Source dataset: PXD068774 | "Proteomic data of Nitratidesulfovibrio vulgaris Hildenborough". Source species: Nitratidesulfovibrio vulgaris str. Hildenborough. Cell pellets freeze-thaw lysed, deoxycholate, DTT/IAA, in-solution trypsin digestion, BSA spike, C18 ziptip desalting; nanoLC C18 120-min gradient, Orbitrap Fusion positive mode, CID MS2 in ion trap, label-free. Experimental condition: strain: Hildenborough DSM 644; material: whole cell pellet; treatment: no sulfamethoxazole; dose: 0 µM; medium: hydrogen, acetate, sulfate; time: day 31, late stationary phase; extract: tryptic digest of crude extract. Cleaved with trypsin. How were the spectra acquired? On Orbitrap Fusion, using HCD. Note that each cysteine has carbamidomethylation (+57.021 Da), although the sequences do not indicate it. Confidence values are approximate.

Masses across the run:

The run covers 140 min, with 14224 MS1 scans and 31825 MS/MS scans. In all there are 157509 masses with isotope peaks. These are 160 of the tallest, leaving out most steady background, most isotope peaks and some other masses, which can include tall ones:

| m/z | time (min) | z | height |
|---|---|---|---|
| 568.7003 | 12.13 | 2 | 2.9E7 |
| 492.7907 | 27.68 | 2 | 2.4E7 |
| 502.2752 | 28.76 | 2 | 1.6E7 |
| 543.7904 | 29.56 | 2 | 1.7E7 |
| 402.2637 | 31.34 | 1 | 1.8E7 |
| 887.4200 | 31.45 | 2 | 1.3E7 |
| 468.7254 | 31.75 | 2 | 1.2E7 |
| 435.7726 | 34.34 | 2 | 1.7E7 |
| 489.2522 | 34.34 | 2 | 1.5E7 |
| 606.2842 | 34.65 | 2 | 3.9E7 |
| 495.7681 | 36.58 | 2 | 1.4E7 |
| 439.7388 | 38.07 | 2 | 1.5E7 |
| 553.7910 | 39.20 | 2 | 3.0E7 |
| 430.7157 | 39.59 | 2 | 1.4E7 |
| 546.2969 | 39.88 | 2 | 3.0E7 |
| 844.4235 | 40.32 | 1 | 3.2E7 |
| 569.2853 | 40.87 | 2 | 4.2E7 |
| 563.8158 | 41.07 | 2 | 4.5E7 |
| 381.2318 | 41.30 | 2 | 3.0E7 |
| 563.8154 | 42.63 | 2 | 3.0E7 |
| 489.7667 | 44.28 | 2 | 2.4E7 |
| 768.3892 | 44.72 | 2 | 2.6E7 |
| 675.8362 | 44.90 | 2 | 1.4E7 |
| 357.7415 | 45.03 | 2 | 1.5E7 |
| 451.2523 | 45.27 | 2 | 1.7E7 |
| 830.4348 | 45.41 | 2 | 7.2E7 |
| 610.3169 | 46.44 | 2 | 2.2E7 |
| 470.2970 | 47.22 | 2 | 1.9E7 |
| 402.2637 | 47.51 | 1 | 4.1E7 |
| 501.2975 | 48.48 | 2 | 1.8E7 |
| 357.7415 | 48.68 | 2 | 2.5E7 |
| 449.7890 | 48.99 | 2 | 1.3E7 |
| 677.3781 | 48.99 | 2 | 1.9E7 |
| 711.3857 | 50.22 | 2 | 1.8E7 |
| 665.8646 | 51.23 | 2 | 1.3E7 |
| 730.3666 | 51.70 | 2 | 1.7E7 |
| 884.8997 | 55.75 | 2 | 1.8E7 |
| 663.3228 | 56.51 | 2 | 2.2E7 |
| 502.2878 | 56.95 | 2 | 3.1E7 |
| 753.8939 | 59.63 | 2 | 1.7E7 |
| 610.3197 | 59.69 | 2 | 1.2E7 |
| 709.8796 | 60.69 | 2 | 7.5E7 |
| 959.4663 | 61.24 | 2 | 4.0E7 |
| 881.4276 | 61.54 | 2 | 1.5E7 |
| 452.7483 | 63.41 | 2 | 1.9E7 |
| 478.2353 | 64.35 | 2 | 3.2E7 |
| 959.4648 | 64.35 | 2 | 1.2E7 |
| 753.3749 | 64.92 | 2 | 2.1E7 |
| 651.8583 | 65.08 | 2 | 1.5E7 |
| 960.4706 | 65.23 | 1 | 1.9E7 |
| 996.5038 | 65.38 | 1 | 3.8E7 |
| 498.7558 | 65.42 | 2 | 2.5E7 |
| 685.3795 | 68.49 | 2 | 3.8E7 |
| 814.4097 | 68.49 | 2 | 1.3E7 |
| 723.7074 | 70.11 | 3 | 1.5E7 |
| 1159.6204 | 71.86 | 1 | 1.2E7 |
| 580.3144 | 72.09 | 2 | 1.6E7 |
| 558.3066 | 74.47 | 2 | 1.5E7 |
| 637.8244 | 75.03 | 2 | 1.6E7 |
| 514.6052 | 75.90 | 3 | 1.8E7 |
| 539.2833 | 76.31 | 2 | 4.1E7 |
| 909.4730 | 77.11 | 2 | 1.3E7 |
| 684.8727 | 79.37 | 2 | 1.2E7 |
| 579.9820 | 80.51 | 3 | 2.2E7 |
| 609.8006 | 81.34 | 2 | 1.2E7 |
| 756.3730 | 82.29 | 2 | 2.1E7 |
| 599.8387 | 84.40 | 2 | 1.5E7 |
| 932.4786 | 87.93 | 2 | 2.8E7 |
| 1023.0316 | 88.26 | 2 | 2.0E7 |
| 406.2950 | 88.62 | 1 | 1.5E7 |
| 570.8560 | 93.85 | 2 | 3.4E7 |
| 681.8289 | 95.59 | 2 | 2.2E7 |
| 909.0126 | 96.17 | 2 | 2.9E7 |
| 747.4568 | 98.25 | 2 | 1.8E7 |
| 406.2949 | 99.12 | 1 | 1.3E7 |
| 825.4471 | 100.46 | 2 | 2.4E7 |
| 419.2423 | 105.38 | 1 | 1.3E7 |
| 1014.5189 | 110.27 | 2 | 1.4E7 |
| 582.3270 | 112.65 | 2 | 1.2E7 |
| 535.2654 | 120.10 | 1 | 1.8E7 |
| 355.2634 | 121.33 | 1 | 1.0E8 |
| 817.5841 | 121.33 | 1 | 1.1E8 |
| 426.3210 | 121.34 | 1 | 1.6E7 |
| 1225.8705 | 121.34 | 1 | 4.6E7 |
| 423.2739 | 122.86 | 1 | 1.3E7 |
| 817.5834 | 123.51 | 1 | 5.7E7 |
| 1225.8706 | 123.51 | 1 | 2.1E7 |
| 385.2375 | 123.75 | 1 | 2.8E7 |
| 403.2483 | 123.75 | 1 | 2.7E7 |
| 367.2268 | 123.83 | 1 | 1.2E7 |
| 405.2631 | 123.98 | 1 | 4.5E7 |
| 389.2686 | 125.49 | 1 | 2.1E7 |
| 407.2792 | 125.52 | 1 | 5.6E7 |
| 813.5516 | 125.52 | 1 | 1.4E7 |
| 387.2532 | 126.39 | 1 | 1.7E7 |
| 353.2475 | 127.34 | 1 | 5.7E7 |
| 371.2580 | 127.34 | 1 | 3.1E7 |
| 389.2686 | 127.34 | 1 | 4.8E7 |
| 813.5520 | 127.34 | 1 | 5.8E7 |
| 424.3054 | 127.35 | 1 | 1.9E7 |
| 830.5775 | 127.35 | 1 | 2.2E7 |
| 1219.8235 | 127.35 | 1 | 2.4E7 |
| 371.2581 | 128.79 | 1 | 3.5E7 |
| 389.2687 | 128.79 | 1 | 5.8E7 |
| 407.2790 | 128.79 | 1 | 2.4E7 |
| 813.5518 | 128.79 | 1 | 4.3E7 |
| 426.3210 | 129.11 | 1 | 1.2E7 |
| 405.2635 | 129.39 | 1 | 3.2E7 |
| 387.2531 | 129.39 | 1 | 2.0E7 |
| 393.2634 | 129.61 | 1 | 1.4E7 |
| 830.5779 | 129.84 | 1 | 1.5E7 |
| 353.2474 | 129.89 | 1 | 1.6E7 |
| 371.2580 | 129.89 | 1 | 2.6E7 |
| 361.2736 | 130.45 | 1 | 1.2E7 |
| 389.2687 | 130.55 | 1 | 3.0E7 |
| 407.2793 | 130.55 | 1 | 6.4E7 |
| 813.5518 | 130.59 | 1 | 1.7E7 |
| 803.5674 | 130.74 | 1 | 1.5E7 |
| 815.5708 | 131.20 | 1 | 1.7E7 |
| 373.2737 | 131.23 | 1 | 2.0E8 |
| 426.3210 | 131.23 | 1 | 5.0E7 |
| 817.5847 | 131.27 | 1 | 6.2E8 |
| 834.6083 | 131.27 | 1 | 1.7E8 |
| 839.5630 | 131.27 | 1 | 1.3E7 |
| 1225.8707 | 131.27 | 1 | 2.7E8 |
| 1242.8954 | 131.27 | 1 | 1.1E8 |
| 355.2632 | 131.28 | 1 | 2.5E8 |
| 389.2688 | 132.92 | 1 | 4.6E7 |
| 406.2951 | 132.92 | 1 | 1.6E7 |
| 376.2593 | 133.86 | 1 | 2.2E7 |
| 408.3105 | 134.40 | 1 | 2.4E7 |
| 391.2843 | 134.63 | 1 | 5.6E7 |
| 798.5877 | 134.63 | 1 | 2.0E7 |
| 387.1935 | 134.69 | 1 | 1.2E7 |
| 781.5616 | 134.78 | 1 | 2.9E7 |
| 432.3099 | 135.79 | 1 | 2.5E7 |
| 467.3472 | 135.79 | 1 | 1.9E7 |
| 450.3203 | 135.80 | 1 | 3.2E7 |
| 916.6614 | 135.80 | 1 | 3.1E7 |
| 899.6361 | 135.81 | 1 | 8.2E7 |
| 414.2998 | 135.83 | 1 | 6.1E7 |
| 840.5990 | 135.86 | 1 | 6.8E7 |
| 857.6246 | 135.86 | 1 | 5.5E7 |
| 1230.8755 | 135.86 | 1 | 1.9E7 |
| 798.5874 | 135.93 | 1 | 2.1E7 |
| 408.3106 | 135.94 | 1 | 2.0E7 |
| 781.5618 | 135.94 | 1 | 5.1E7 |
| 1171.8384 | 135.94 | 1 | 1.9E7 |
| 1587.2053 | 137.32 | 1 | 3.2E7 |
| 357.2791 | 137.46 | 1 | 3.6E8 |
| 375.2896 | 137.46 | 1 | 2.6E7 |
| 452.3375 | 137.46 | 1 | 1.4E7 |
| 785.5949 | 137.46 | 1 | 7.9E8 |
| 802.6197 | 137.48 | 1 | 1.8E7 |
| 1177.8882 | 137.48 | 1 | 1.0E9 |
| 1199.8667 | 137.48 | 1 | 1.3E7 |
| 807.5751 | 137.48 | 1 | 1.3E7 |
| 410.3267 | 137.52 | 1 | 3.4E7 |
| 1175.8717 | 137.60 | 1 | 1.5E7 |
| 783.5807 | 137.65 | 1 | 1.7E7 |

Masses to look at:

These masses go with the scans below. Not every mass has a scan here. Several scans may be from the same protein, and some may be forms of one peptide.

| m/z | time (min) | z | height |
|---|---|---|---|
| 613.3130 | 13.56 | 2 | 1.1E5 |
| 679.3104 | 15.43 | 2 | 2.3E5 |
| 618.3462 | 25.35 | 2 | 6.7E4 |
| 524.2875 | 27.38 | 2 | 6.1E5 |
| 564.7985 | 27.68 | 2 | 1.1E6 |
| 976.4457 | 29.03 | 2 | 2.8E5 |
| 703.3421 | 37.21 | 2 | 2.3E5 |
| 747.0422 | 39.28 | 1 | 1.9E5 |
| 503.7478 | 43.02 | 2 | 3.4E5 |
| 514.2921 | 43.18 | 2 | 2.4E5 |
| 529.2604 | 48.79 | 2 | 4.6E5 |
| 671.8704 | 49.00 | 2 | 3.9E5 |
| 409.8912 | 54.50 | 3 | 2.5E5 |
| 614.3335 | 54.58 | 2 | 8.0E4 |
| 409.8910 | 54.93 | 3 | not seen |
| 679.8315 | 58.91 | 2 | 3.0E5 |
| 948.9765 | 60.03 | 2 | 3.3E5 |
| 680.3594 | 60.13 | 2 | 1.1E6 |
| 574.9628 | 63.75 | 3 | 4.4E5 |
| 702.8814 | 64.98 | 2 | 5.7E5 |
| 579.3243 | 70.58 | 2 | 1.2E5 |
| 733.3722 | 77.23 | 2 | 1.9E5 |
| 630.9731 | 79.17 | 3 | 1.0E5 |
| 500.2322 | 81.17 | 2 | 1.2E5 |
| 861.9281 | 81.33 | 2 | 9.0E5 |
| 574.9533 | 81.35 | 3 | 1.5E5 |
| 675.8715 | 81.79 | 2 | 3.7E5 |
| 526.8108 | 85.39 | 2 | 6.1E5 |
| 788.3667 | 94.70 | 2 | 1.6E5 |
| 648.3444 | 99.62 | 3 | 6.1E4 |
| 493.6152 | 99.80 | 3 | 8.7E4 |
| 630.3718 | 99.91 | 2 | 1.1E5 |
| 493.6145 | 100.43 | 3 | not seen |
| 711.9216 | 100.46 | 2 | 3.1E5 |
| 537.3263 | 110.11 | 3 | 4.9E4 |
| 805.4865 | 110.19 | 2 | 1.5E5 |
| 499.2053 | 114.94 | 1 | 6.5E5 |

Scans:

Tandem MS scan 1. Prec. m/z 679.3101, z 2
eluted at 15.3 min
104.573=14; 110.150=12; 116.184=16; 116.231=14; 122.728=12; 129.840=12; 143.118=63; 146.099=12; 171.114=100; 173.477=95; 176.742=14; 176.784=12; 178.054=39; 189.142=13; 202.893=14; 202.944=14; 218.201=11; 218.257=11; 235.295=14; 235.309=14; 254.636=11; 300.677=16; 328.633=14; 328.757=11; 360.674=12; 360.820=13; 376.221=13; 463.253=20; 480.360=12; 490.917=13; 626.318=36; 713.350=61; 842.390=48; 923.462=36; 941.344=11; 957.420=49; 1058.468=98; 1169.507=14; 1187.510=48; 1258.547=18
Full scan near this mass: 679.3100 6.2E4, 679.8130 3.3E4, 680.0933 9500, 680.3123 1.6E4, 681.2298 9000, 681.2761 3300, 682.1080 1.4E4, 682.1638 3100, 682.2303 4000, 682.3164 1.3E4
Fragment annotation: 376.221 y4, 463.253 y5, 626.318 y6, 713.350 y7, 842.390 y8, 957.420 y9, 1058.468 y10, 1187.510 y11, 1258.547 y12, 171.114 b2, 1169.507 y11-H2O, 143.118 a2
Rank 1: VAETDESYSGTAK - 99%
Source protein: FG-GAP repeat protein (DVU_3190, Q725K4)

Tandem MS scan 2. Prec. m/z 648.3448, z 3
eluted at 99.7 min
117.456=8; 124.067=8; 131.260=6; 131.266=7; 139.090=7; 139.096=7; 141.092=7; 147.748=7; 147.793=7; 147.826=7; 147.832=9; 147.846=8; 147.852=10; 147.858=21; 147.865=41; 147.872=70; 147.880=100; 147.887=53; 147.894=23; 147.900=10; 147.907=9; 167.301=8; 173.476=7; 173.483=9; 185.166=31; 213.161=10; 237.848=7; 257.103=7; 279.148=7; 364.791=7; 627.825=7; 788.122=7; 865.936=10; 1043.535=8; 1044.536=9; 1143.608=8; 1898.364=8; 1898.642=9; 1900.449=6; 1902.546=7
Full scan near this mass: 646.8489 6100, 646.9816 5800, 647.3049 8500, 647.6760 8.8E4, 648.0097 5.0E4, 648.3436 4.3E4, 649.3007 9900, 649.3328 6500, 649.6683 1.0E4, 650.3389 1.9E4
Fragment annotation: no ion series assigned
Rank 1: no peptide assigned

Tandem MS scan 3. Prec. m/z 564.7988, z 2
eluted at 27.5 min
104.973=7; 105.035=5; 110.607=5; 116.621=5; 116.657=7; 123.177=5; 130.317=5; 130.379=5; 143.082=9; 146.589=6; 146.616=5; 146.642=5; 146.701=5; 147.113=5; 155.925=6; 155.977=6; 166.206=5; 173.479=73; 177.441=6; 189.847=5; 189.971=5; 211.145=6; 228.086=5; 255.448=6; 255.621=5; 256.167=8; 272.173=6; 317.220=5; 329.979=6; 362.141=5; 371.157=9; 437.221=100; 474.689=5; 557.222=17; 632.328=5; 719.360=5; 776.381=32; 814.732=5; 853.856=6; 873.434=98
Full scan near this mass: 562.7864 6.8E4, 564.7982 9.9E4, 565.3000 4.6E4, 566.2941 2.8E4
Fragment annotation: 147.113 y1, 317.220 y3, 632.328 y6, 719.360 y7, 776.381 y8, 873.434 y9, 437.221 y9^2, 143.082 b2, 256.167 b3, 211.145 int. LP, 371.157 int. PGSE, 557.222 int. PGSEAD
Rank 1: AALPGSEADVAK - 99%
Source protein: FG-GAP repeat protein (DVU_3190, Q725K4)

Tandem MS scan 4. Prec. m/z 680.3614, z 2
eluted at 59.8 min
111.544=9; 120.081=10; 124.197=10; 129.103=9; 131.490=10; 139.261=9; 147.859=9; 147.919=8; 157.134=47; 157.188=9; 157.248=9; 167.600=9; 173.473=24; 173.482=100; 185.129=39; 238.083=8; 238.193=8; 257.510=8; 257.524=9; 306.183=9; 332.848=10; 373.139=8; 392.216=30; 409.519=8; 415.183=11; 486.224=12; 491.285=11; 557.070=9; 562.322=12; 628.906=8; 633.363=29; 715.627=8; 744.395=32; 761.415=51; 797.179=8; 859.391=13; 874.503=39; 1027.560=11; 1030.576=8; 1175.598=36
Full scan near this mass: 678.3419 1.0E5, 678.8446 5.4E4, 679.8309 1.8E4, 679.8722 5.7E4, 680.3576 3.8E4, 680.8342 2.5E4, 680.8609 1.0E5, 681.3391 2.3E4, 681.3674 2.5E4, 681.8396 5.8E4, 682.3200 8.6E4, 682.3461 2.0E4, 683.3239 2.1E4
Fragment annotation: 392.216 y4, 491.285 y5, 562.322 y6, 633.363 y7, 761.415 y8, 874.503 y9, 1175.598 y12, 185.129 b2, 415.183 b4, 486.224 b5, 129.103 y1-H2O, 744.395 y8-NH3, 157.134 a2
Rank 1: ALDDAIQAAVTGSK - 99%
Source protein: ABC transporter, periplasmic substrate-binding protein (DVU_3162, Q725I7)

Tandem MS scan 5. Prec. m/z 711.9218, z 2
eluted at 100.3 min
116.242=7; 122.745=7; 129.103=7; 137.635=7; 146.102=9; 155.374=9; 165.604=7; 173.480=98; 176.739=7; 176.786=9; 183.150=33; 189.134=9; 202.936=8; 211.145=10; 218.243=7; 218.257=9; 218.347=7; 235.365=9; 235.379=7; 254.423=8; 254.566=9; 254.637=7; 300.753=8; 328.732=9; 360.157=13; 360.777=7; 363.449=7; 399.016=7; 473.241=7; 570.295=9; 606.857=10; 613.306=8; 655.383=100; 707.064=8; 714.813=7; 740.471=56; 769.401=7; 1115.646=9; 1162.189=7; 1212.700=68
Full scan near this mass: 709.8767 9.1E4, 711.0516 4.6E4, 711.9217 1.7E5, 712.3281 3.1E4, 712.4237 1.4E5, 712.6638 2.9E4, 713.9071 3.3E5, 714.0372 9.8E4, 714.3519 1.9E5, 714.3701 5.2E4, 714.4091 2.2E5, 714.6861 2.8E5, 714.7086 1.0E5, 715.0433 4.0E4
Fragment annotation: 740.471 y7, 1115.646 y10, 1212.700 y11, 606.857 y11^2, 655.383 y12^2, 211.145 b2, 570.295 b5, 129.103 y1-H2O, 183.150 a2, 360.157 int. PDF, 473.241 int. PDFI
Rank 1: LPPDFIPVLVGQK - 90%
Source protein: FG-GAP repeat protein (DVU_3190, Q725K4)

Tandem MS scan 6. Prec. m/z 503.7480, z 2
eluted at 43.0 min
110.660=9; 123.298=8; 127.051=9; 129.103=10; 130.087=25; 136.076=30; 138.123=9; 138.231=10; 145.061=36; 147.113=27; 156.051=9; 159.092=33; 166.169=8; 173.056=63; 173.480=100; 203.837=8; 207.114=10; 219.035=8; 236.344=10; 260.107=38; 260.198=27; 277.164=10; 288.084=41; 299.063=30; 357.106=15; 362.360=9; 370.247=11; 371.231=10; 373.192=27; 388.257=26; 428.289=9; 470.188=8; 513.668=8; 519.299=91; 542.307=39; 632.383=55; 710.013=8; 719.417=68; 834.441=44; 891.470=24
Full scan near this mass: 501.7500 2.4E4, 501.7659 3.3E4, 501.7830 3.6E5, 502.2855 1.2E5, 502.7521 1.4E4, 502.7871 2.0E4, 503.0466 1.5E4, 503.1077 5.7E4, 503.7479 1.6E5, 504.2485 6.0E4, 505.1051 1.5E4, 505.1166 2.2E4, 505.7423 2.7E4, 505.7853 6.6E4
Fragment annotation: 147.113 y1, 260.198 y2, 388.257 y3, 519.299 y4, 632.383 y5, 719.417 y6, 834.441 y7, 891.470 y8, 173.056 b2, 288.084 b3, 129.103 y1-H2O, 130.087 y1-NH3, 370.247 y3-H2O, 371.231 y3-NH3, 357.106 b4-H2O, 470.188 b5-H2O, 145.061 a2, 260.107 int. MQ, 373.192 int. LMQ
Rank 1: N[Deamidated]GDSLMQIK - 99%
Source protein: FG-GAP repeat protein (DVU_3190, Q725K4)

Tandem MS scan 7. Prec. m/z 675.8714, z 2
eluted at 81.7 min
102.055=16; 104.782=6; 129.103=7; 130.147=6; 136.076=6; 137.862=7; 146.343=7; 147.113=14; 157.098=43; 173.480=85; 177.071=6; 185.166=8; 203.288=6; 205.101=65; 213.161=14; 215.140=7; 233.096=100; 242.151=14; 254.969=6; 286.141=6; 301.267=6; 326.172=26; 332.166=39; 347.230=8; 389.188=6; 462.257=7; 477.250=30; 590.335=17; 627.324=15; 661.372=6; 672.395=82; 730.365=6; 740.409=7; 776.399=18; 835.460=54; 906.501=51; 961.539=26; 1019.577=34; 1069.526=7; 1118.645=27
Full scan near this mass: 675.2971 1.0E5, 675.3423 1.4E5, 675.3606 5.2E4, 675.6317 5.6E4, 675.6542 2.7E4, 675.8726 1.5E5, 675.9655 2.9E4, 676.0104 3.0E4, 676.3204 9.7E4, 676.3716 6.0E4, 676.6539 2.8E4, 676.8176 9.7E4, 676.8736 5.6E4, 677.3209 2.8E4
Fragment annotation: 147.113 y1, 347.230 y3, 462.257 y4, 672.395 y6, 835.460 y7, 906.501 y8, 1019.577 y9, 1118.645 y10, 233.096 b2, 332.166 b3, 776.399 b7, 129.103 y1-H2O, 205.101 a2, 185.166 int. VL-CO, 213.161 int. VL, 326.172 int. PLD, 136.076 Imm-Y
Rank 1: TMVLAYPLDLSK - 99%
Source protein: FG-GAP repeat protein (DVU_3190, Q725K4)

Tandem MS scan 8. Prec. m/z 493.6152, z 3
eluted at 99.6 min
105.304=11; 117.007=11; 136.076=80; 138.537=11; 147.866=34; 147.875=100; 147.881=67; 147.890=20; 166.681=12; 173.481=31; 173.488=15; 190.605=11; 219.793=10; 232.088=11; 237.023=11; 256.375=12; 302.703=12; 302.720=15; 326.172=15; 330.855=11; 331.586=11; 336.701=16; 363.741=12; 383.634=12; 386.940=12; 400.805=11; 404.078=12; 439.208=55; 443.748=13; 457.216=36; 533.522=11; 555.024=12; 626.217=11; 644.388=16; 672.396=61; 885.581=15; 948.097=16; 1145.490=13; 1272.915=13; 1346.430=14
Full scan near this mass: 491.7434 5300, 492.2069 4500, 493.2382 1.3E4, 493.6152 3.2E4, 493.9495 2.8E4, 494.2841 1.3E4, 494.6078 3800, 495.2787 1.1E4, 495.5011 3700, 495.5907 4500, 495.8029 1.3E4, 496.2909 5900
Fragment annotation: 672.396 y6, 336.701 y6^2, 644.388 b6, 443.748 b8-H2O^2, 326.172 int. PLD, 136.076 Imm-Y
Rank 1: KTMVLAYPLDLSK - 60%
Source protein: FG-GAP repeat protein (DVU_3190, Q725K4), if the peptide is right

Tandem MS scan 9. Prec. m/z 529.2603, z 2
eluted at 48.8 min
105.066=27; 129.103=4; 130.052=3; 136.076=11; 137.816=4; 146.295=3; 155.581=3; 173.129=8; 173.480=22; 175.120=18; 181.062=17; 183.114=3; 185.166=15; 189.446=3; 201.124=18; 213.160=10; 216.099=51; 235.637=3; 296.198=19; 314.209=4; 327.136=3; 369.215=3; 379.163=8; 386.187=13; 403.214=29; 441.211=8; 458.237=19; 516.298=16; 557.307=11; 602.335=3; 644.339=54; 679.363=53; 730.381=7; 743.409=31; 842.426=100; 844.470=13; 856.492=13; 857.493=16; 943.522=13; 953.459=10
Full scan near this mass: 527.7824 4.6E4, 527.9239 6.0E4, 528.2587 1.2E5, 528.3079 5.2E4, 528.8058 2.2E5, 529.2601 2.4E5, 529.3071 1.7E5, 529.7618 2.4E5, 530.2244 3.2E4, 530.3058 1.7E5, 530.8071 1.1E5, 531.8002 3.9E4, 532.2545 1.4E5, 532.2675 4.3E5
Fragment annotation: 175.120 y1, 403.214 y3, 516.298 y4, 679.363 y5, 842.426 y6, 216.099 b2, 379.163 b3, 386.187 y3-NH3, 953.459 y7-NH3, 327.136 int. YY, 136.076 Imm-Y
Rank 1: SQYYIPMR - 99%
Source protein: FG-GAP repeat protein (DVU_3190, Q725K4)
Another precursor seems to contribute: ISLVSVGPER (2+), giving 201.124 b2, 314.209 b3, 458.237 y4, 557.307 y5, 644.339 y6, 743.409 y7, 856.492 y8, 943.522 y9

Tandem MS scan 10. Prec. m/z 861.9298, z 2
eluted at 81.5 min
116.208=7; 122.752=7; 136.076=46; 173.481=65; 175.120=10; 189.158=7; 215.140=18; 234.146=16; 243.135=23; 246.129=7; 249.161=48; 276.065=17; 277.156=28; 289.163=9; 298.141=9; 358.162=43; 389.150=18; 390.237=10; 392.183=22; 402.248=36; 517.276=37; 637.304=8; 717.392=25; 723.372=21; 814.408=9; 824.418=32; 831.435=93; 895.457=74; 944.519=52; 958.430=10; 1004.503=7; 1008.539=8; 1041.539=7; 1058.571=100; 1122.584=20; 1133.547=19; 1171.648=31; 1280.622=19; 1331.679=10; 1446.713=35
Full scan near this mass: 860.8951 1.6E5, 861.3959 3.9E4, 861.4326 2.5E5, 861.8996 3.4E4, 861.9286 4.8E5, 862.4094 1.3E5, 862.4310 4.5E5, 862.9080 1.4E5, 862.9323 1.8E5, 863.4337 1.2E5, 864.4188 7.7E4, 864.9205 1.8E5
Fragment annotation: 175.120 y1, 289.163 y2, 402.248 y3, 517.276 y4, 717.392 y6, 831.435 y7, 944.519 y8, 1058.571 y9, 1171.648 y10, 1331.679 y11, 1446.713 y12, 277.156 b2, 392.183 b3, 814.408 y7-NH3, 1041.539 y9-NH3, 249.161 a2, 276.065 int. DC, 389.150 int. LDC, 136.076 Imm-Y
Rank 1: YLDCLNINSIDLNR - 99%
Source protein: FG-GAP repeat protein (DVU_3190, Q725K4)
Another precursor seems to contribute: LEDLENIATGFEGVSK (2+), giving 234.146 y2, 243.135 b2, 358.162 b3, 390.237 y4, 723.372 y7, 824.418 y8, 895.457 y9, 1008.539 y10, 1122.584 y11

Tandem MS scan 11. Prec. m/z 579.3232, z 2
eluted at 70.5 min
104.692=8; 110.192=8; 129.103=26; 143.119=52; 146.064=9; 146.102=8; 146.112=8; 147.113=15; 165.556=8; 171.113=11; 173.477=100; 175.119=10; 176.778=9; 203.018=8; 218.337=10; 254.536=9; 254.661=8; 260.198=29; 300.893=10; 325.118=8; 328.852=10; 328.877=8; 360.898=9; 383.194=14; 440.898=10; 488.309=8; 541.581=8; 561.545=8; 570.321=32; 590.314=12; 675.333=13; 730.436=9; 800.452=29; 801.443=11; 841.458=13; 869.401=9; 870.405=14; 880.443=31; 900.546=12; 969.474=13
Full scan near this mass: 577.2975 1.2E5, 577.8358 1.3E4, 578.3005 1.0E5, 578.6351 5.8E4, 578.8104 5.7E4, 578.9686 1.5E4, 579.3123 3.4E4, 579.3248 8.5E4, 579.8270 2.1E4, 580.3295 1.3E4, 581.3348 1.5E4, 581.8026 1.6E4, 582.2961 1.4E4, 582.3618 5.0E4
Fragment annotation: 147.113 y1, 260.198 y2, 488.309 y4, 730.436 y6, 900.546 y8, 129.103 y1-H2O, 880.443 b8-H2O, 570.321 precursor-H2O^2
Rank 1: QEGLEILDIK - 90%
Source protein: SUF system FeS cluster assembly SufBD core domain-containing protein (DVU_1021, Q72DA8)

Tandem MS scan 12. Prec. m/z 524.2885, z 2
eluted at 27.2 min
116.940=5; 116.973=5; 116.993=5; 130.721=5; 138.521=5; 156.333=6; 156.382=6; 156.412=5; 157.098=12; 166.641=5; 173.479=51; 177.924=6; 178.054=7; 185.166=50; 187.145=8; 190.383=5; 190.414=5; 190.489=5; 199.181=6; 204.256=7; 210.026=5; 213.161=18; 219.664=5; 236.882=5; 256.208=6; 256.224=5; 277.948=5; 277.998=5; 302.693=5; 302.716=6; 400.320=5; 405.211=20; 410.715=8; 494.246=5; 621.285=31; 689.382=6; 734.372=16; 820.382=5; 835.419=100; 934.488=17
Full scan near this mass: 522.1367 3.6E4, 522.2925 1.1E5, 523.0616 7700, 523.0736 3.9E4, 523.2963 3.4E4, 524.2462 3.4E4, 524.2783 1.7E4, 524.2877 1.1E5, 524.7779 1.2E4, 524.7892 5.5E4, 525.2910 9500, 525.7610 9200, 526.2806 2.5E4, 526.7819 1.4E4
Fragment annotation: 405.211 y3, 621.285 y5, 734.372 y6, 835.419 y7, 934.488 y8, 213.161 b2, 185.166 a2
Rank 1: IVTLTDTER - 99%
Source protein: FG-GAP repeat protein (DVU_3190, Q725K4)

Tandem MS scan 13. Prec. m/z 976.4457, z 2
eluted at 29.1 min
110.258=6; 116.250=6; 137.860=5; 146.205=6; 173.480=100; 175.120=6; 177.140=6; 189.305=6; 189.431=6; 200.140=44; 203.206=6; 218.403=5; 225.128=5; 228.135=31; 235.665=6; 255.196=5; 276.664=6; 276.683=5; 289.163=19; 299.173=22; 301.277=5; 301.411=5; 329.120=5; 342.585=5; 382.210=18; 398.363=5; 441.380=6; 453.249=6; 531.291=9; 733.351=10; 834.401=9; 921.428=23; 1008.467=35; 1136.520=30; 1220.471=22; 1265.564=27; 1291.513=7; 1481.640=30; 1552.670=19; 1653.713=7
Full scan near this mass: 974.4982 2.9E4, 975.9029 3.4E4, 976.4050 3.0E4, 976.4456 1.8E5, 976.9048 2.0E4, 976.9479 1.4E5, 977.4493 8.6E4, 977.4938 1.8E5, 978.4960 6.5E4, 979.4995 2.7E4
Fragment annotation: no ion series assigned
Rank 1: none found

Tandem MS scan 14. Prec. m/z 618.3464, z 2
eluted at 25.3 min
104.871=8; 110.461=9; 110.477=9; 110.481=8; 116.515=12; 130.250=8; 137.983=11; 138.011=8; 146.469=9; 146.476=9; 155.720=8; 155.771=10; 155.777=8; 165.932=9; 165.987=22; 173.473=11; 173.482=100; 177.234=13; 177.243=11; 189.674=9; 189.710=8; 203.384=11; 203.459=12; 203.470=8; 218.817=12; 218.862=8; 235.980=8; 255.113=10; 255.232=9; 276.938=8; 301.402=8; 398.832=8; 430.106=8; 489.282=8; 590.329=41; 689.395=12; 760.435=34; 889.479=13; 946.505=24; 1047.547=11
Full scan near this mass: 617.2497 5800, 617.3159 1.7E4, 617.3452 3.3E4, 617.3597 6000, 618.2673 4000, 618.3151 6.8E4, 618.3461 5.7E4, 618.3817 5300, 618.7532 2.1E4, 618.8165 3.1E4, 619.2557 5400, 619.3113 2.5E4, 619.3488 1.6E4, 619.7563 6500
Fragment annotation: no ion series assigned
Rank 1: GERVSKSGFLR - 60%
Source protein: Lipoprotein, putative (DVU_0243, Q72FH0), if the peptide is right
Another precursor seems to contribute: STTGEAVTSAVGR (2+), giving 590.329 y6, 689.395 y7, 760.435 y8, 889.479 y9, 1047.547 y11

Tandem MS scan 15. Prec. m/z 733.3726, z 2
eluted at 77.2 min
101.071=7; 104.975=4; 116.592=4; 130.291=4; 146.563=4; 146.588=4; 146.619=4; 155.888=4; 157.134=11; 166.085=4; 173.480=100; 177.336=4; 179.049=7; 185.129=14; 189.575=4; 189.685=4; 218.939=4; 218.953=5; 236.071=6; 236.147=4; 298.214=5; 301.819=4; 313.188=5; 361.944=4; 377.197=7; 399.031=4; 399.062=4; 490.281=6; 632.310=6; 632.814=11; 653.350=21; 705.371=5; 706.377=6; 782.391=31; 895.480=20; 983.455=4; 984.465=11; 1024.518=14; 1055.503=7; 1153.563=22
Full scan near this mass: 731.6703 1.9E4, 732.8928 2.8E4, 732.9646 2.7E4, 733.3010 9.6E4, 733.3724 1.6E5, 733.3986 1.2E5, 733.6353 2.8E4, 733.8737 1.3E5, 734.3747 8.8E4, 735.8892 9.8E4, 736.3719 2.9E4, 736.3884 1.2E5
Fragment annotation: 377.197 y3, 490.281 y4, 653.350 y5, 782.391 y6, 895.480 y7, 1024.518 y8, 1153.563 y9, 185.129 b2, 313.188 b3, 632.310 y10-H2O^2, 157.134 a2, 101.071 Imm-Q
Rank 1: IAQEEIEYLMAR - 99%
Source protein: SUF system FeS cluster assembly SufBD core domain-containing protein (DVU_1021, Q72DA8)

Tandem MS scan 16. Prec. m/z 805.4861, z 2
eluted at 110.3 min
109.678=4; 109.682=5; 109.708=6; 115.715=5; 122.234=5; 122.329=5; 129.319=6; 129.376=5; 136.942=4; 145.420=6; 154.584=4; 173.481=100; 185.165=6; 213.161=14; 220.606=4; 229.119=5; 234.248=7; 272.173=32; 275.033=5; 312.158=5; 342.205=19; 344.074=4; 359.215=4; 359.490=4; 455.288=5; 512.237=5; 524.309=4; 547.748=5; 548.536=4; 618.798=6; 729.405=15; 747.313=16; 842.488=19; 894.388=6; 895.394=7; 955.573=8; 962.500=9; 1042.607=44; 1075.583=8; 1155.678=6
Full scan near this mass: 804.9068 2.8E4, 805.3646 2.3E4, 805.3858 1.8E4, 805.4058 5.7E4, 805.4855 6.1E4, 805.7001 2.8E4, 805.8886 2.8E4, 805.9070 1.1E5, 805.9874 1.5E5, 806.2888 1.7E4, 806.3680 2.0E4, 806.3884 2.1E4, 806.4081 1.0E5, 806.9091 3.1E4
Fragment annotation: 729.405 y6, 842.488 y7, 955.573 y8, 1042.607 y9, 213.161 b2, 342.205 b3, 455.288 b4, 185.165 a2
Rank 1: IVELLSLIQQQVAR - 99%
Source protein: Histidine kinase A domain protein (DVU_2964, Q726Z2)

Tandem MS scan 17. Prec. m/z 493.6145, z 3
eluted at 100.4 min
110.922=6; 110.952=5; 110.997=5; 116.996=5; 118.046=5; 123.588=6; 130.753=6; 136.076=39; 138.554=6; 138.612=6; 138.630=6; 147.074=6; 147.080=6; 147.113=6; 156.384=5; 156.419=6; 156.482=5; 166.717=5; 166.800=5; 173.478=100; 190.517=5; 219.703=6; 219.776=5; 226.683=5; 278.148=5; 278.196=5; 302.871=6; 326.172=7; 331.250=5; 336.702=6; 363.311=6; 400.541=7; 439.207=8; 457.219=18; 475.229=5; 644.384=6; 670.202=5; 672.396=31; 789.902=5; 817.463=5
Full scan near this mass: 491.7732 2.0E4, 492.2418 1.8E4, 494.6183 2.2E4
Fragment annotation: 147.113 y1, 672.396 y6, 336.702 y6^2, 644.384 b6, 326.172 int. PLD, 136.076 Imm-Y
Rank 1: KTMVLAYPLDLSK - 90%
Source protein: FG-GAP repeat protein (DVU_3190, Q725K4)

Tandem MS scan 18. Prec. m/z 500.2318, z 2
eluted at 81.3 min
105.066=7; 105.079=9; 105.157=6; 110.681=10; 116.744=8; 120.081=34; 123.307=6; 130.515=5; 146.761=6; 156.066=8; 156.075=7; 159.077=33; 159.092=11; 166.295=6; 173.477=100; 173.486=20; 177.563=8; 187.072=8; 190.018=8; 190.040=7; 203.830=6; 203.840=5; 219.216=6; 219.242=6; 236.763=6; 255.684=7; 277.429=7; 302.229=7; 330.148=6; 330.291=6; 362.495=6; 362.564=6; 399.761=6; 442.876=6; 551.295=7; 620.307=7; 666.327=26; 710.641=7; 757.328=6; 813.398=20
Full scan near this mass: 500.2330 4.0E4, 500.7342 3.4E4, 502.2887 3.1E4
Fragment annotation: 551.295 y4, 666.327 y5, 813.398 y6, 187.072 b2, 159.077 a2, 120.081 Imm-F, 159.092 Imm-W
Rank 1: DAFDFWAK - 90%
Source protein: Lipoprotein, putative (DVU_0243, Q72FH0)

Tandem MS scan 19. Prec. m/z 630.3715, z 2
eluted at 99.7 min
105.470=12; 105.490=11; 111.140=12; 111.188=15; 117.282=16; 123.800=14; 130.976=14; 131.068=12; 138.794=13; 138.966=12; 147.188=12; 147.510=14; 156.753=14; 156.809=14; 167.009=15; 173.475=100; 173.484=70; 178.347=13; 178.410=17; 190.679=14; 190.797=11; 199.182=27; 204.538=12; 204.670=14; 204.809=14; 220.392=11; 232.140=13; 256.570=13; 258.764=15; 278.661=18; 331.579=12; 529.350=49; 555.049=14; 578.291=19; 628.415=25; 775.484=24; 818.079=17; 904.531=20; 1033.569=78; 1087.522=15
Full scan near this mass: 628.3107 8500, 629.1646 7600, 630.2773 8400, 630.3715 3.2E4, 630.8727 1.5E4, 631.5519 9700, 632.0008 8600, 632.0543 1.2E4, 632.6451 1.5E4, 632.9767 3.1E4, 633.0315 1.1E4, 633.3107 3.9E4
Fragment annotation: 232.140 y2, 529.350 y5, 628.415 y6, 775.484 y7, 904.531 y8, 1033.569 y9, 199.182 a2
Rank 1: ILEEFVILAGR - 99%
Source protein: Histidine kinase A domain protein (DVU_2964, Q726Z2)

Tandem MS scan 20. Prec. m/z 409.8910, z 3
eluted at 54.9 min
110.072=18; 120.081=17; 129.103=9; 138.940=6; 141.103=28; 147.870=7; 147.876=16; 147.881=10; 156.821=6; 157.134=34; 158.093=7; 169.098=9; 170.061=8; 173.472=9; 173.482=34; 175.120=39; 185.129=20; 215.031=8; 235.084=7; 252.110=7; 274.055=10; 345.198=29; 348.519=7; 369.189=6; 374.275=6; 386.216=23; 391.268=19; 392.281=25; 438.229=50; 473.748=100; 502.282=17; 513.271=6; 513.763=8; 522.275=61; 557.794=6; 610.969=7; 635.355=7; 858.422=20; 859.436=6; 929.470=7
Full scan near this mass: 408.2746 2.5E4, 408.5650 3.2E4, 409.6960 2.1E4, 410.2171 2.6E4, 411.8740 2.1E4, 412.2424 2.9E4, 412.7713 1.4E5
Fragment annotation: 175.120 y1, 386.216 y3, 345.198 y5^2, 438.229 y7^2, 473.748 y8^2, 522.275 y9^2, 348.519 y9^3, 557.794 y10^2, 185.129 b2, 158.093 y1-NH3, 369.189 y3-NH3, 858.422 y7-NH3, 929.470 y8-NH3, 513.271 y9-H2O^2, 513.763 y9-NH3^2, 157.134 a2, 141.103 int. AP-CO, 169.098 int. AP, 120.081 Imm-F
Rank 1: LAPAGEFRPNR - 99%
Source protein: FG-GAP repeat protein (DVU_3190, Q725K4)

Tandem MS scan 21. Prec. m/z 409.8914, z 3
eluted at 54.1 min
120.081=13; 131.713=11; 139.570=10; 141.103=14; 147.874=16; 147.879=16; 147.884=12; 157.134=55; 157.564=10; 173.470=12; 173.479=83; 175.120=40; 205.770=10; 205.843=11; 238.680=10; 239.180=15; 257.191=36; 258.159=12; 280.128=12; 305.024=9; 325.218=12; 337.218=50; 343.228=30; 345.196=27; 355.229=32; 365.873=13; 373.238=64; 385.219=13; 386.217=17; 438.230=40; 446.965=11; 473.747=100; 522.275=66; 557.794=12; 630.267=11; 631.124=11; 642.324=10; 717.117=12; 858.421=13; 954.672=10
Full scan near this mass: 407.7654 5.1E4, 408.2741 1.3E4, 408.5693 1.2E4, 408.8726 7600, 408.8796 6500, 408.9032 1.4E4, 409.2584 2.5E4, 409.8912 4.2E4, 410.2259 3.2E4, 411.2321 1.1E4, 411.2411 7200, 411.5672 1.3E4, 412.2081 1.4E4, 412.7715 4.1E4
Same precursor as scan 20. Recurring here: that scan's y1, y3, y5^2, y7^2, y8^2, y9^2 and y10^2.
Fragment annotation: 175.120 y1, 386.217 y3, 345.196 y5^2, 438.230 y7^2, 473.747 y8^2, 522.275 y9^2, 557.794 y10^2, 858.421 y7-NH3, 157.134 a2, 120.081 Imm-F
Rank 1: LAPAGEFRPNR - 99%
Source protein: FG-GAP repeat protein (DVU_3190, Q725K4)

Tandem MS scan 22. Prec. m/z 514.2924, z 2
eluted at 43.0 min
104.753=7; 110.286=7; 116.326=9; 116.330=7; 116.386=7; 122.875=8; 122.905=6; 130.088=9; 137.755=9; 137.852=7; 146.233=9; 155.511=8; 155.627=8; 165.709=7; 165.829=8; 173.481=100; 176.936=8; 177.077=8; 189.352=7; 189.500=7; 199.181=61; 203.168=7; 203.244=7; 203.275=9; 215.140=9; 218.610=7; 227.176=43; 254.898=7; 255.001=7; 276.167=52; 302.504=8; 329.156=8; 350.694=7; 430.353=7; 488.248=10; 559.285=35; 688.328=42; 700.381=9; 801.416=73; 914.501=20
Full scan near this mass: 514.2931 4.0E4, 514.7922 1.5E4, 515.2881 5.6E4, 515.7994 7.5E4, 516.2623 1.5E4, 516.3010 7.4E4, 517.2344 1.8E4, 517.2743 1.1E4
Fragment annotation: 276.167 y2, 488.248 y4, 559.285 y5, 688.328 y6, 801.416 y7, 914.501 y8, 227.176 b2, 199.181 a2
Rank 1: ILLEAPDTR - 99%
Source protein: SUF system FeS cluster assembly SufBD core domain-containing protein (DVU_1021, Q72DA8)

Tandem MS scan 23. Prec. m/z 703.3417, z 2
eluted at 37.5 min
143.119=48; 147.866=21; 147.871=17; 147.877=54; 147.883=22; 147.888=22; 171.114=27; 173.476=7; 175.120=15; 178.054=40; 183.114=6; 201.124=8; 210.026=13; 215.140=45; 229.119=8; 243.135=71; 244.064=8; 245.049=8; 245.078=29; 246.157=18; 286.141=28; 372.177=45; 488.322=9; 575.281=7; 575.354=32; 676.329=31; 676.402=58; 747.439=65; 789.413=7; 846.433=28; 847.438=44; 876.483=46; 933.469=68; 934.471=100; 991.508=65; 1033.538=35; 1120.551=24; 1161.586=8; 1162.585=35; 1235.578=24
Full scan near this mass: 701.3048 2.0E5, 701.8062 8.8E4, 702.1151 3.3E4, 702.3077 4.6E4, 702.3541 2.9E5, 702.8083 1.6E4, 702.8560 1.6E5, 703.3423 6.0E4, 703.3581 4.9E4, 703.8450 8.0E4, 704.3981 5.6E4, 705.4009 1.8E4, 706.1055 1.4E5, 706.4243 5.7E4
Fragment annotation: 175.120 y1, 488.322 y4, 575.354 y5, 676.402 y6, 747.439 y7, 876.483 y8, 991.508 y9, 1120.551 y10, 1235.578 y11, 171.114 b2, 286.141 b3, 143.119 a2
Rank 1: GLDEDEATSTIVR - 99%
Source protein: SUF system FeS cluster assembly SufBD core domain-containing protein (DVU_1021, Q72DA8)
Another precursor seems to contribute: LEEVSGLTAEEAR (2+), giving 243.135 b2, 246.157 y2, 372.177 b3, 575.281 y5, 676.329 y6, 789.413 y7, 846.433 y8, 933.469 y9, 1161.586 y11

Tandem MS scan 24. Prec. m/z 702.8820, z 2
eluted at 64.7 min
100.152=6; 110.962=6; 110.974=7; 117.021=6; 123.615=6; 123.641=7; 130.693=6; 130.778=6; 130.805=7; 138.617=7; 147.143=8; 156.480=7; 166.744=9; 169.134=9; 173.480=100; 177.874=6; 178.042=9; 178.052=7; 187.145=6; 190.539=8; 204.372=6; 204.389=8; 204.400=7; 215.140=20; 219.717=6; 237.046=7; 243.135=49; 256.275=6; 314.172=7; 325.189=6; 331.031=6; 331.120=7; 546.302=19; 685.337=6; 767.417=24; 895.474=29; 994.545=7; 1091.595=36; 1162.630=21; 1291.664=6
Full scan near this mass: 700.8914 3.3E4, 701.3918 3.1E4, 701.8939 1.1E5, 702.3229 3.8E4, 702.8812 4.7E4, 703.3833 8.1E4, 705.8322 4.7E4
Fragment annotation: 767.417 y6, 895.474 y7, 994.545 y8, 1091.595 y9, 546.302 y9^2, 1162.630 y10, 243.135 b2, 314.172 b3, 215.140 a2, 325.189 int. PVQ, 685.337 int. PVQSCL
Rank 1: IEAPVQSCLFIK - 99%
Source protein: SUF system FeS cluster assembly SufBD core domain-containing protein (DVU_1021, Q72DA8)

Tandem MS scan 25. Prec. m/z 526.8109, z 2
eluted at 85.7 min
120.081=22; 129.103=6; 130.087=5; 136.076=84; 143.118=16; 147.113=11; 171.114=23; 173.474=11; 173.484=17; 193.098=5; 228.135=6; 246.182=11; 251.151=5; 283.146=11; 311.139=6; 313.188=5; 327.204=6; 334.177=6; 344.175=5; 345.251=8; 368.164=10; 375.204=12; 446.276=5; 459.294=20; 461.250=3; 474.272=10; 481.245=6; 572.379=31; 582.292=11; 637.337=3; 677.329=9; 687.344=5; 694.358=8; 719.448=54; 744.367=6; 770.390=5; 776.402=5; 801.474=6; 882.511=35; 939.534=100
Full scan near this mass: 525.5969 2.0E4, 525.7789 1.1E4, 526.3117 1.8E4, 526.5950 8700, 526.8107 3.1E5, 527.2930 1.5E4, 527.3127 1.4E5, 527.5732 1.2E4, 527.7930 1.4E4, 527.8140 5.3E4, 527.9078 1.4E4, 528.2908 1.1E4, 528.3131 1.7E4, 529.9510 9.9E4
Fragment annotation: 147.113 y1, 246.182 y2, 345.251 y3, 459.294 y4, 572.379 y5, 719.448 y6, 882.511 y7, 939.534 y8, 171.114 b2, 334.177 b3, 481.245 b4, 129.103 y1-H2O, 130.087 y1-NH3, 143.118 a2, 228.135 int. LN, 283.146 int. YF-CO, 311.139 int. YF, 313.188 int. NVV, 327.204 int. LNV, 368.164 int. GYF, 375.204 int. FLN, 474.272 int. FLNV, 120.081 Imm-F, 136.076 Imm-Y
Rank 1: IGYFLNVVK - 99%
Source protein: FG-GAP repeat protein (DVU_3190, Q725K4)

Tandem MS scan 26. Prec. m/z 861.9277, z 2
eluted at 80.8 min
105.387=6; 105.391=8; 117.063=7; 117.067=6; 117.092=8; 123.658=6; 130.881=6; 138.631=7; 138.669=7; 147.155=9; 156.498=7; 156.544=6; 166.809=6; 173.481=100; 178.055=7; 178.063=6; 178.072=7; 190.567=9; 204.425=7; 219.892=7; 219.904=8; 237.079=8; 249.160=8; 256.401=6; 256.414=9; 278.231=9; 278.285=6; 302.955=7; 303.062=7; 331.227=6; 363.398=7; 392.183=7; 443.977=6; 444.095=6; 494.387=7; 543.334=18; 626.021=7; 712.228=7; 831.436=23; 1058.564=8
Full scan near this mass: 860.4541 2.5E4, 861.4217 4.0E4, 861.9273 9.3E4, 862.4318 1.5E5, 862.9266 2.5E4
Same precursor as scan 10. Recurring here: scan 10's b3, y7 and y9.
Fragment annotation: 831.436 y7, 1058.564 y9, 392.183 b3, 249.160 a2
Rank 1: YLDCLNINSIDLNR - 60%
Source protein: FG-GAP repeat protein (DVU_3190, Q725K4), if the peptide is right

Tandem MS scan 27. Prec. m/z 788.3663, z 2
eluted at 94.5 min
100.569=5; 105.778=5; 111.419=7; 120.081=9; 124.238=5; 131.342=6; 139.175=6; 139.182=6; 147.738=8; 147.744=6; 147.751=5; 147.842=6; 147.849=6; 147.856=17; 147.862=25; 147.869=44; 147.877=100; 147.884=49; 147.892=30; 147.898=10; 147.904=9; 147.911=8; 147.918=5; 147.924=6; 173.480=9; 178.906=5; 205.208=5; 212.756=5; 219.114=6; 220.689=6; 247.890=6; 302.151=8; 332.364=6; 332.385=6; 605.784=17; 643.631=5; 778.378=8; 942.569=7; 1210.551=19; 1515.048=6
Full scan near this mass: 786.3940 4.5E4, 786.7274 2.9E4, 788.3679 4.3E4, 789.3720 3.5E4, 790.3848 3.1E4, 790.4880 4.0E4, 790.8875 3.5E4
Fragment annotation: 778.378 y8, 1210.551 y12, 605.784 y12^2, 219.114 b2, 120.081 Imm-F
Rank 1: AFFPGFMSNSQTGGK - 60%
Source protein: ABC transporter, periplasmic substrate-binding protein (DVU_3162, Q725I7), if the peptide is right

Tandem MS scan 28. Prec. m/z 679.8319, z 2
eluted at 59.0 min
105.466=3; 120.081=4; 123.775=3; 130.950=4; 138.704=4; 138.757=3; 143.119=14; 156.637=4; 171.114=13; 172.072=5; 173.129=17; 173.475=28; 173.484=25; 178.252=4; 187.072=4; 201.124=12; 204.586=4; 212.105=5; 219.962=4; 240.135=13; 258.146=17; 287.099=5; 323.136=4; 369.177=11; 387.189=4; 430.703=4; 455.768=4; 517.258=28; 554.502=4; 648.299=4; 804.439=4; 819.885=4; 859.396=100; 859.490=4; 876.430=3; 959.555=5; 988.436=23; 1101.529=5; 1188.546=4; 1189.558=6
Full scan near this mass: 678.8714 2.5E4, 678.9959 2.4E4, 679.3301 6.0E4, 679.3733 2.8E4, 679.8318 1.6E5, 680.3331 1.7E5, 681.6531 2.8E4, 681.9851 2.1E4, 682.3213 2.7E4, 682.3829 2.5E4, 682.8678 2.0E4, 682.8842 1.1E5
Fragment annotation: 517.258 y5, 648.299 y6, 859.396 y8, 988.436 y9, 1101.529 y10, 1188.546 y11, 171.114 b2, 258.146 b3, 240.135 b3-H2O, 143.119 a2, 173.129 int. IS-CO, 201.124 int. IS, 212.105 int. PN, 1189.558 y11 M+1
Rank 1: GISIEPNMPGMGR - 99%
Source protein: FG-GAP repeat protein (DVU_3190, Q725K4)

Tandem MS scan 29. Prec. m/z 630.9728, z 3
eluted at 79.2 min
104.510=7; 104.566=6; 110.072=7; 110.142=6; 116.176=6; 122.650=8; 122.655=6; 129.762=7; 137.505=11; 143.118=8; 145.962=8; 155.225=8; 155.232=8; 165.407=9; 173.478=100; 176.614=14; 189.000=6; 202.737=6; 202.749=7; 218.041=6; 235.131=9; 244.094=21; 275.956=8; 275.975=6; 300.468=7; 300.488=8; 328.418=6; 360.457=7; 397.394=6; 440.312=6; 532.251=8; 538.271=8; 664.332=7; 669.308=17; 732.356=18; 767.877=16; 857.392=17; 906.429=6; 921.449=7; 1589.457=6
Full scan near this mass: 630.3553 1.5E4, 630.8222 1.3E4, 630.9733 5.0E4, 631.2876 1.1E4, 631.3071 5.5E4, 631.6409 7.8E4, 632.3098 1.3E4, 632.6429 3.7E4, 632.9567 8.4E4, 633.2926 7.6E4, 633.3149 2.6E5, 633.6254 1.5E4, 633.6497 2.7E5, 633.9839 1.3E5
Fragment annotation: 532.251 y4, 669.308 y5, 857.392 y7, 732.356 y13^2, 767.877 y14^2, 244.094 b2, 921.449 b9, 110.072 Imm-H
Rank 1: DQLAHGVAELSTHDNQR - 90%
Source protein: ABC transporter, periplasmic substrate-binding protein (DVU_3162, Q725I7)

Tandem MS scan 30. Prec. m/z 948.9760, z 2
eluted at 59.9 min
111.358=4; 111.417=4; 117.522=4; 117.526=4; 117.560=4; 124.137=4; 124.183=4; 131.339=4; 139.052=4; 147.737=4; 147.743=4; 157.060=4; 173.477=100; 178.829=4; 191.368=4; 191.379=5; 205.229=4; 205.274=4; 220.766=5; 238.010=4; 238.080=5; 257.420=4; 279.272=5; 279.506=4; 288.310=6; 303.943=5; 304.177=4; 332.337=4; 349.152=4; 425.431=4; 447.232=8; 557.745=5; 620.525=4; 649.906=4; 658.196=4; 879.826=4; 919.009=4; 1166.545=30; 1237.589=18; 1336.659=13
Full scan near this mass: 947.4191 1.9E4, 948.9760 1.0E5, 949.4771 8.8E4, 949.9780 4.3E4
Fragment annotation: 447.232 y4, 1166.545 y11, 1237.589 y12, 1336.659 y13, 349.152 b3
Rank 1: FNSVIVAPTGSYVDTGNR - 90%
Source protein: SUF system FeS cluster assembly SufBD core domain-containing protein (DVU_1021, Q72DA8)

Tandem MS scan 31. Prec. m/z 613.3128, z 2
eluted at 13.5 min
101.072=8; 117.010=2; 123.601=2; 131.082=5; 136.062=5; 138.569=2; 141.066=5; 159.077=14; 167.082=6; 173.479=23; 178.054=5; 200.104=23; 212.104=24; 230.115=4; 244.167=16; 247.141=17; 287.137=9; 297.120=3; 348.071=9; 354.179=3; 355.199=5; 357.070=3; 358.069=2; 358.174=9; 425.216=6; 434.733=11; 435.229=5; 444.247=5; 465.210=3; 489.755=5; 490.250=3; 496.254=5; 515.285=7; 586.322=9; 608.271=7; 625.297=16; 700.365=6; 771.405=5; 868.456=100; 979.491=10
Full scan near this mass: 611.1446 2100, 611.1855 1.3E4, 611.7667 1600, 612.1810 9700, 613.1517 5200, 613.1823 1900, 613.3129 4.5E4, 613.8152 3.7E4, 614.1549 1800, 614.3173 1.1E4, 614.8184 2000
Fragment annotation: 244.167 y2, 444.247 y4, 515.285 y5, 586.322 y6, 700.365 y7, 771.405 y8, 868.456 y9, 434.733 y9^2, 159.077 b2, 230.115 b3, 358.174 b4, 355.199 y3-H2O, 979.491 y10-NH3, 489.755 y10-H2O^2, 490.250 y10-NH3^2, 141.066 b2-H2O, 212.104 b3-H2O, 131.082 a2, 200.104 int. AQ, 287.137 int. SAQ, 354.179 int. PANA, 425.216 int. PANAA, 496.254 int. PANAAA, 101.072 Imm-Q
Rank 1: ASAQPANAAAEPK - 99%
Source protein: FG-GAP repeat protein (DVU_3190, Q725K4)

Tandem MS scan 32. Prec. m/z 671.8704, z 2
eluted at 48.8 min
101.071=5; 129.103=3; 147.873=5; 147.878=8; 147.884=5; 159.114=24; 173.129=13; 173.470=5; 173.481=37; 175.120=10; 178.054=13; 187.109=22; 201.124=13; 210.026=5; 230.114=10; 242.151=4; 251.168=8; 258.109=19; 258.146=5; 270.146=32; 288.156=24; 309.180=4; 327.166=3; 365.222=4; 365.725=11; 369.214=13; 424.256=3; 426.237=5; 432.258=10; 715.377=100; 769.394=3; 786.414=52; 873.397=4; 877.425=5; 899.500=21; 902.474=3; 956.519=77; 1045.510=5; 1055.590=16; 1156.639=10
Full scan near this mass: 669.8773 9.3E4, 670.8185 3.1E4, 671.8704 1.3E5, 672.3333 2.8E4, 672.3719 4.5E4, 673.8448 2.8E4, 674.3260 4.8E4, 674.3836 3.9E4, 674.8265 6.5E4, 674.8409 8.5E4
Fragment annotation: 175.120 y1, 432.258 y4, 715.377 y7, 786.414 y8, 899.500 y9, 956.519 y10, 1055.590 y11, 1156.639 y12, 187.109 b2, 288.156 b3, 769.394 y8-NH3, 270.146 b3-H2O, 369.214 b4-H2O, 426.237 b5-H2O, 159.114 a2, 173.129 int. VT-CO, 201.124 int. VT, 242.151 int. GLA, 258.146 int. TVG
Rank 1: SVTVGLAPGESGLR - 99%
Source protein: Histidine kinase A domain protein (DVU_2964, Q726Z2)

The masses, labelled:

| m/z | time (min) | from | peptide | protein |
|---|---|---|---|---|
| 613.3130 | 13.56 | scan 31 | ASAQPANAAAEPK | FG-GAP repeat protein (Q725K4) |
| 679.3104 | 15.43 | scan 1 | VAETDESYSGTAK | FG-GAP repeat protein (Q725K4) |
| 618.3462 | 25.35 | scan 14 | GERVSKSGFLR (uncertain) | Lipoprotein, putative (Q72FH0), if the peptide is right |
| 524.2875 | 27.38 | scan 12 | IVTLTDTER | FG-GAP repeat protein (Q725K4) |
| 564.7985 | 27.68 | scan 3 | AALPGSEADVAK | FG-GAP repeat protein (Q725K4) |
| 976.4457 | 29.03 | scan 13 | unknown | - |
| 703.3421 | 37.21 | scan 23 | GLDEDEATSTIVR | SUF system FeS cluster assembly SufBD core domain-containing protein (Q72DA8) |
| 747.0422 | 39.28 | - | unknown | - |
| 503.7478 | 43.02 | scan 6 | N[Deamidated]GDSLMQIK | FG-GAP repeat protein (Q725K4) |
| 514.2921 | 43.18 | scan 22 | ILLEAPDTR | SUF system FeS cluster assembly SufBD core domain-containing protein (Q72DA8) |
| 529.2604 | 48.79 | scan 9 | SQYYIPMR | FG-GAP repeat protein (Q725K4) |
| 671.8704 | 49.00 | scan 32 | SVTVGLAPGESGLR | Histidine kinase A domain protein (Q726Z2) |
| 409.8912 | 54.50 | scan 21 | LAPAGEFRPNR | FG-GAP repeat protein (Q725K4) |
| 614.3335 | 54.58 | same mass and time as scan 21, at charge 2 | LAPAGEFRPNR | FG-GAP repeat protein (Q725K4) |
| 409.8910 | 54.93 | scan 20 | LAPAGEFRPNR | FG-GAP repeat protein (Q725K4) |
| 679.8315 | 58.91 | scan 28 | GISIEPNMPGMGR | FG-GAP repeat protein (Q725K4) |
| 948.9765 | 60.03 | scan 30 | FNSVIVAPTGSYVDTGNR | SUF system FeS cluster assembly SufBD core domain-containing protein (Q72DA8) |
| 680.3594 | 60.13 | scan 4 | ALDDAIQAAVTGSK | ABC transporter, periplasmic substrate-binding protein (Q725I7) |
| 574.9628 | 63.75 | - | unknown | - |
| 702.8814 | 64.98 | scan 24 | IEAPVQSCLFIK | SUF system FeS cluster assembly SufBD core domain-containing protein (Q72DA8) |
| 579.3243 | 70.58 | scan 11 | QEGLEILDIK | SUF system FeS cluster assembly SufBD core domain-containing protein (Q72DA8) |
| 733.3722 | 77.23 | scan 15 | IAQEEIEYLMAR | SUF system FeS cluster assembly SufBD core domain-containing protein (Q72DA8) |
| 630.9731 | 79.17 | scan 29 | DQLAHGVAELSTHDNQR | ABC transporter, periplasmic substrate-binding protein (Q725I7) |
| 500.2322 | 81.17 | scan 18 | DAFDFWAK | Lipoprotein, putative (Q72FH0) |
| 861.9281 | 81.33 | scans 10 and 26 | YLDCLNINSIDLNR | FG-GAP repeat protein (Q725K4) |
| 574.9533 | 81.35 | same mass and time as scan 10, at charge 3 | YLDCLNINSIDLNR | FG-GAP repeat protein (Q725K4) |
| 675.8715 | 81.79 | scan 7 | TMVLAYPLDLSK | FG-GAP repeat protein (Q725K4) |
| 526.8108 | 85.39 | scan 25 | IGYFLNVVK | FG-GAP repeat protein (Q725K4) |
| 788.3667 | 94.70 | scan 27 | AFFPGFMSNSQTGGK (uncertain) | ABC transporter, periplasmic substrate-binding protein (Q725I7), if the peptide is right |
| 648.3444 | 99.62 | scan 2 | unknown | - |
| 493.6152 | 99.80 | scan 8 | KTMVLAYPLDLSK (uncertain) | FG-GAP repeat protein (Q725K4), if the peptide is right |
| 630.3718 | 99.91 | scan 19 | ILEEFVILAGR | Histidine kinase A domain protein (Q726Z2) |
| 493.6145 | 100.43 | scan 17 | KTMVLAYPLDLSK | FG-GAP repeat protein (Q725K4) |
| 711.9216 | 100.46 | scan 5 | LPPDFIPVLVGQK | FG-GAP repeat protein (Q725K4) |
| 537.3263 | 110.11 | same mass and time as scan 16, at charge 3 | IVELLSLIQQQVAR | Histidine kinase A domain protein (Q726Z2) |
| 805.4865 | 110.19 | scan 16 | IVELLSLIQQQVAR | Histidine kinase A domain protein (Q726Z2) |
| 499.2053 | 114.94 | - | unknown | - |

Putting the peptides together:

- Scans 1, 3, 5, 6, 7, 9, 10, 12, 17, 20, 21, 25, 28 and 31: 13 peptides of FG-GAP repeat protein (DVU_3190, Q725K4). These scans cover residues 74-85, 151-163, 243-267, 304-325, 342-350, 377-385, 396-421, 428-435 and 529-541 of its 555 residues. Scans 8 and 26 may belong here too.
- Scans 4 and 29: 2 peptides of ABC transporter, periplasmic substrate-binding protein (DVU_3162, Q725I7). These scans cover residues 376-392 and 396-409 of its 431 residues. Scan 27 may belong here too.
- Scans 11, 15, 22, 23, 24 and 30: 6 peptides of SUF system FeS cluster assembly SufBD core domain-containing protein (DVU_1021, Q72DA8). These scans cover residues 65-74, 120-131, 240-266 and 333-357 of its 388 residues.
- Scans 16, 19 and 32: 3 peptides of Histidine kinase A domain protein (DVU_2964, Q726Z2). These scans cover residues 49-62, 87-97 and 103-116 of its 219 residues.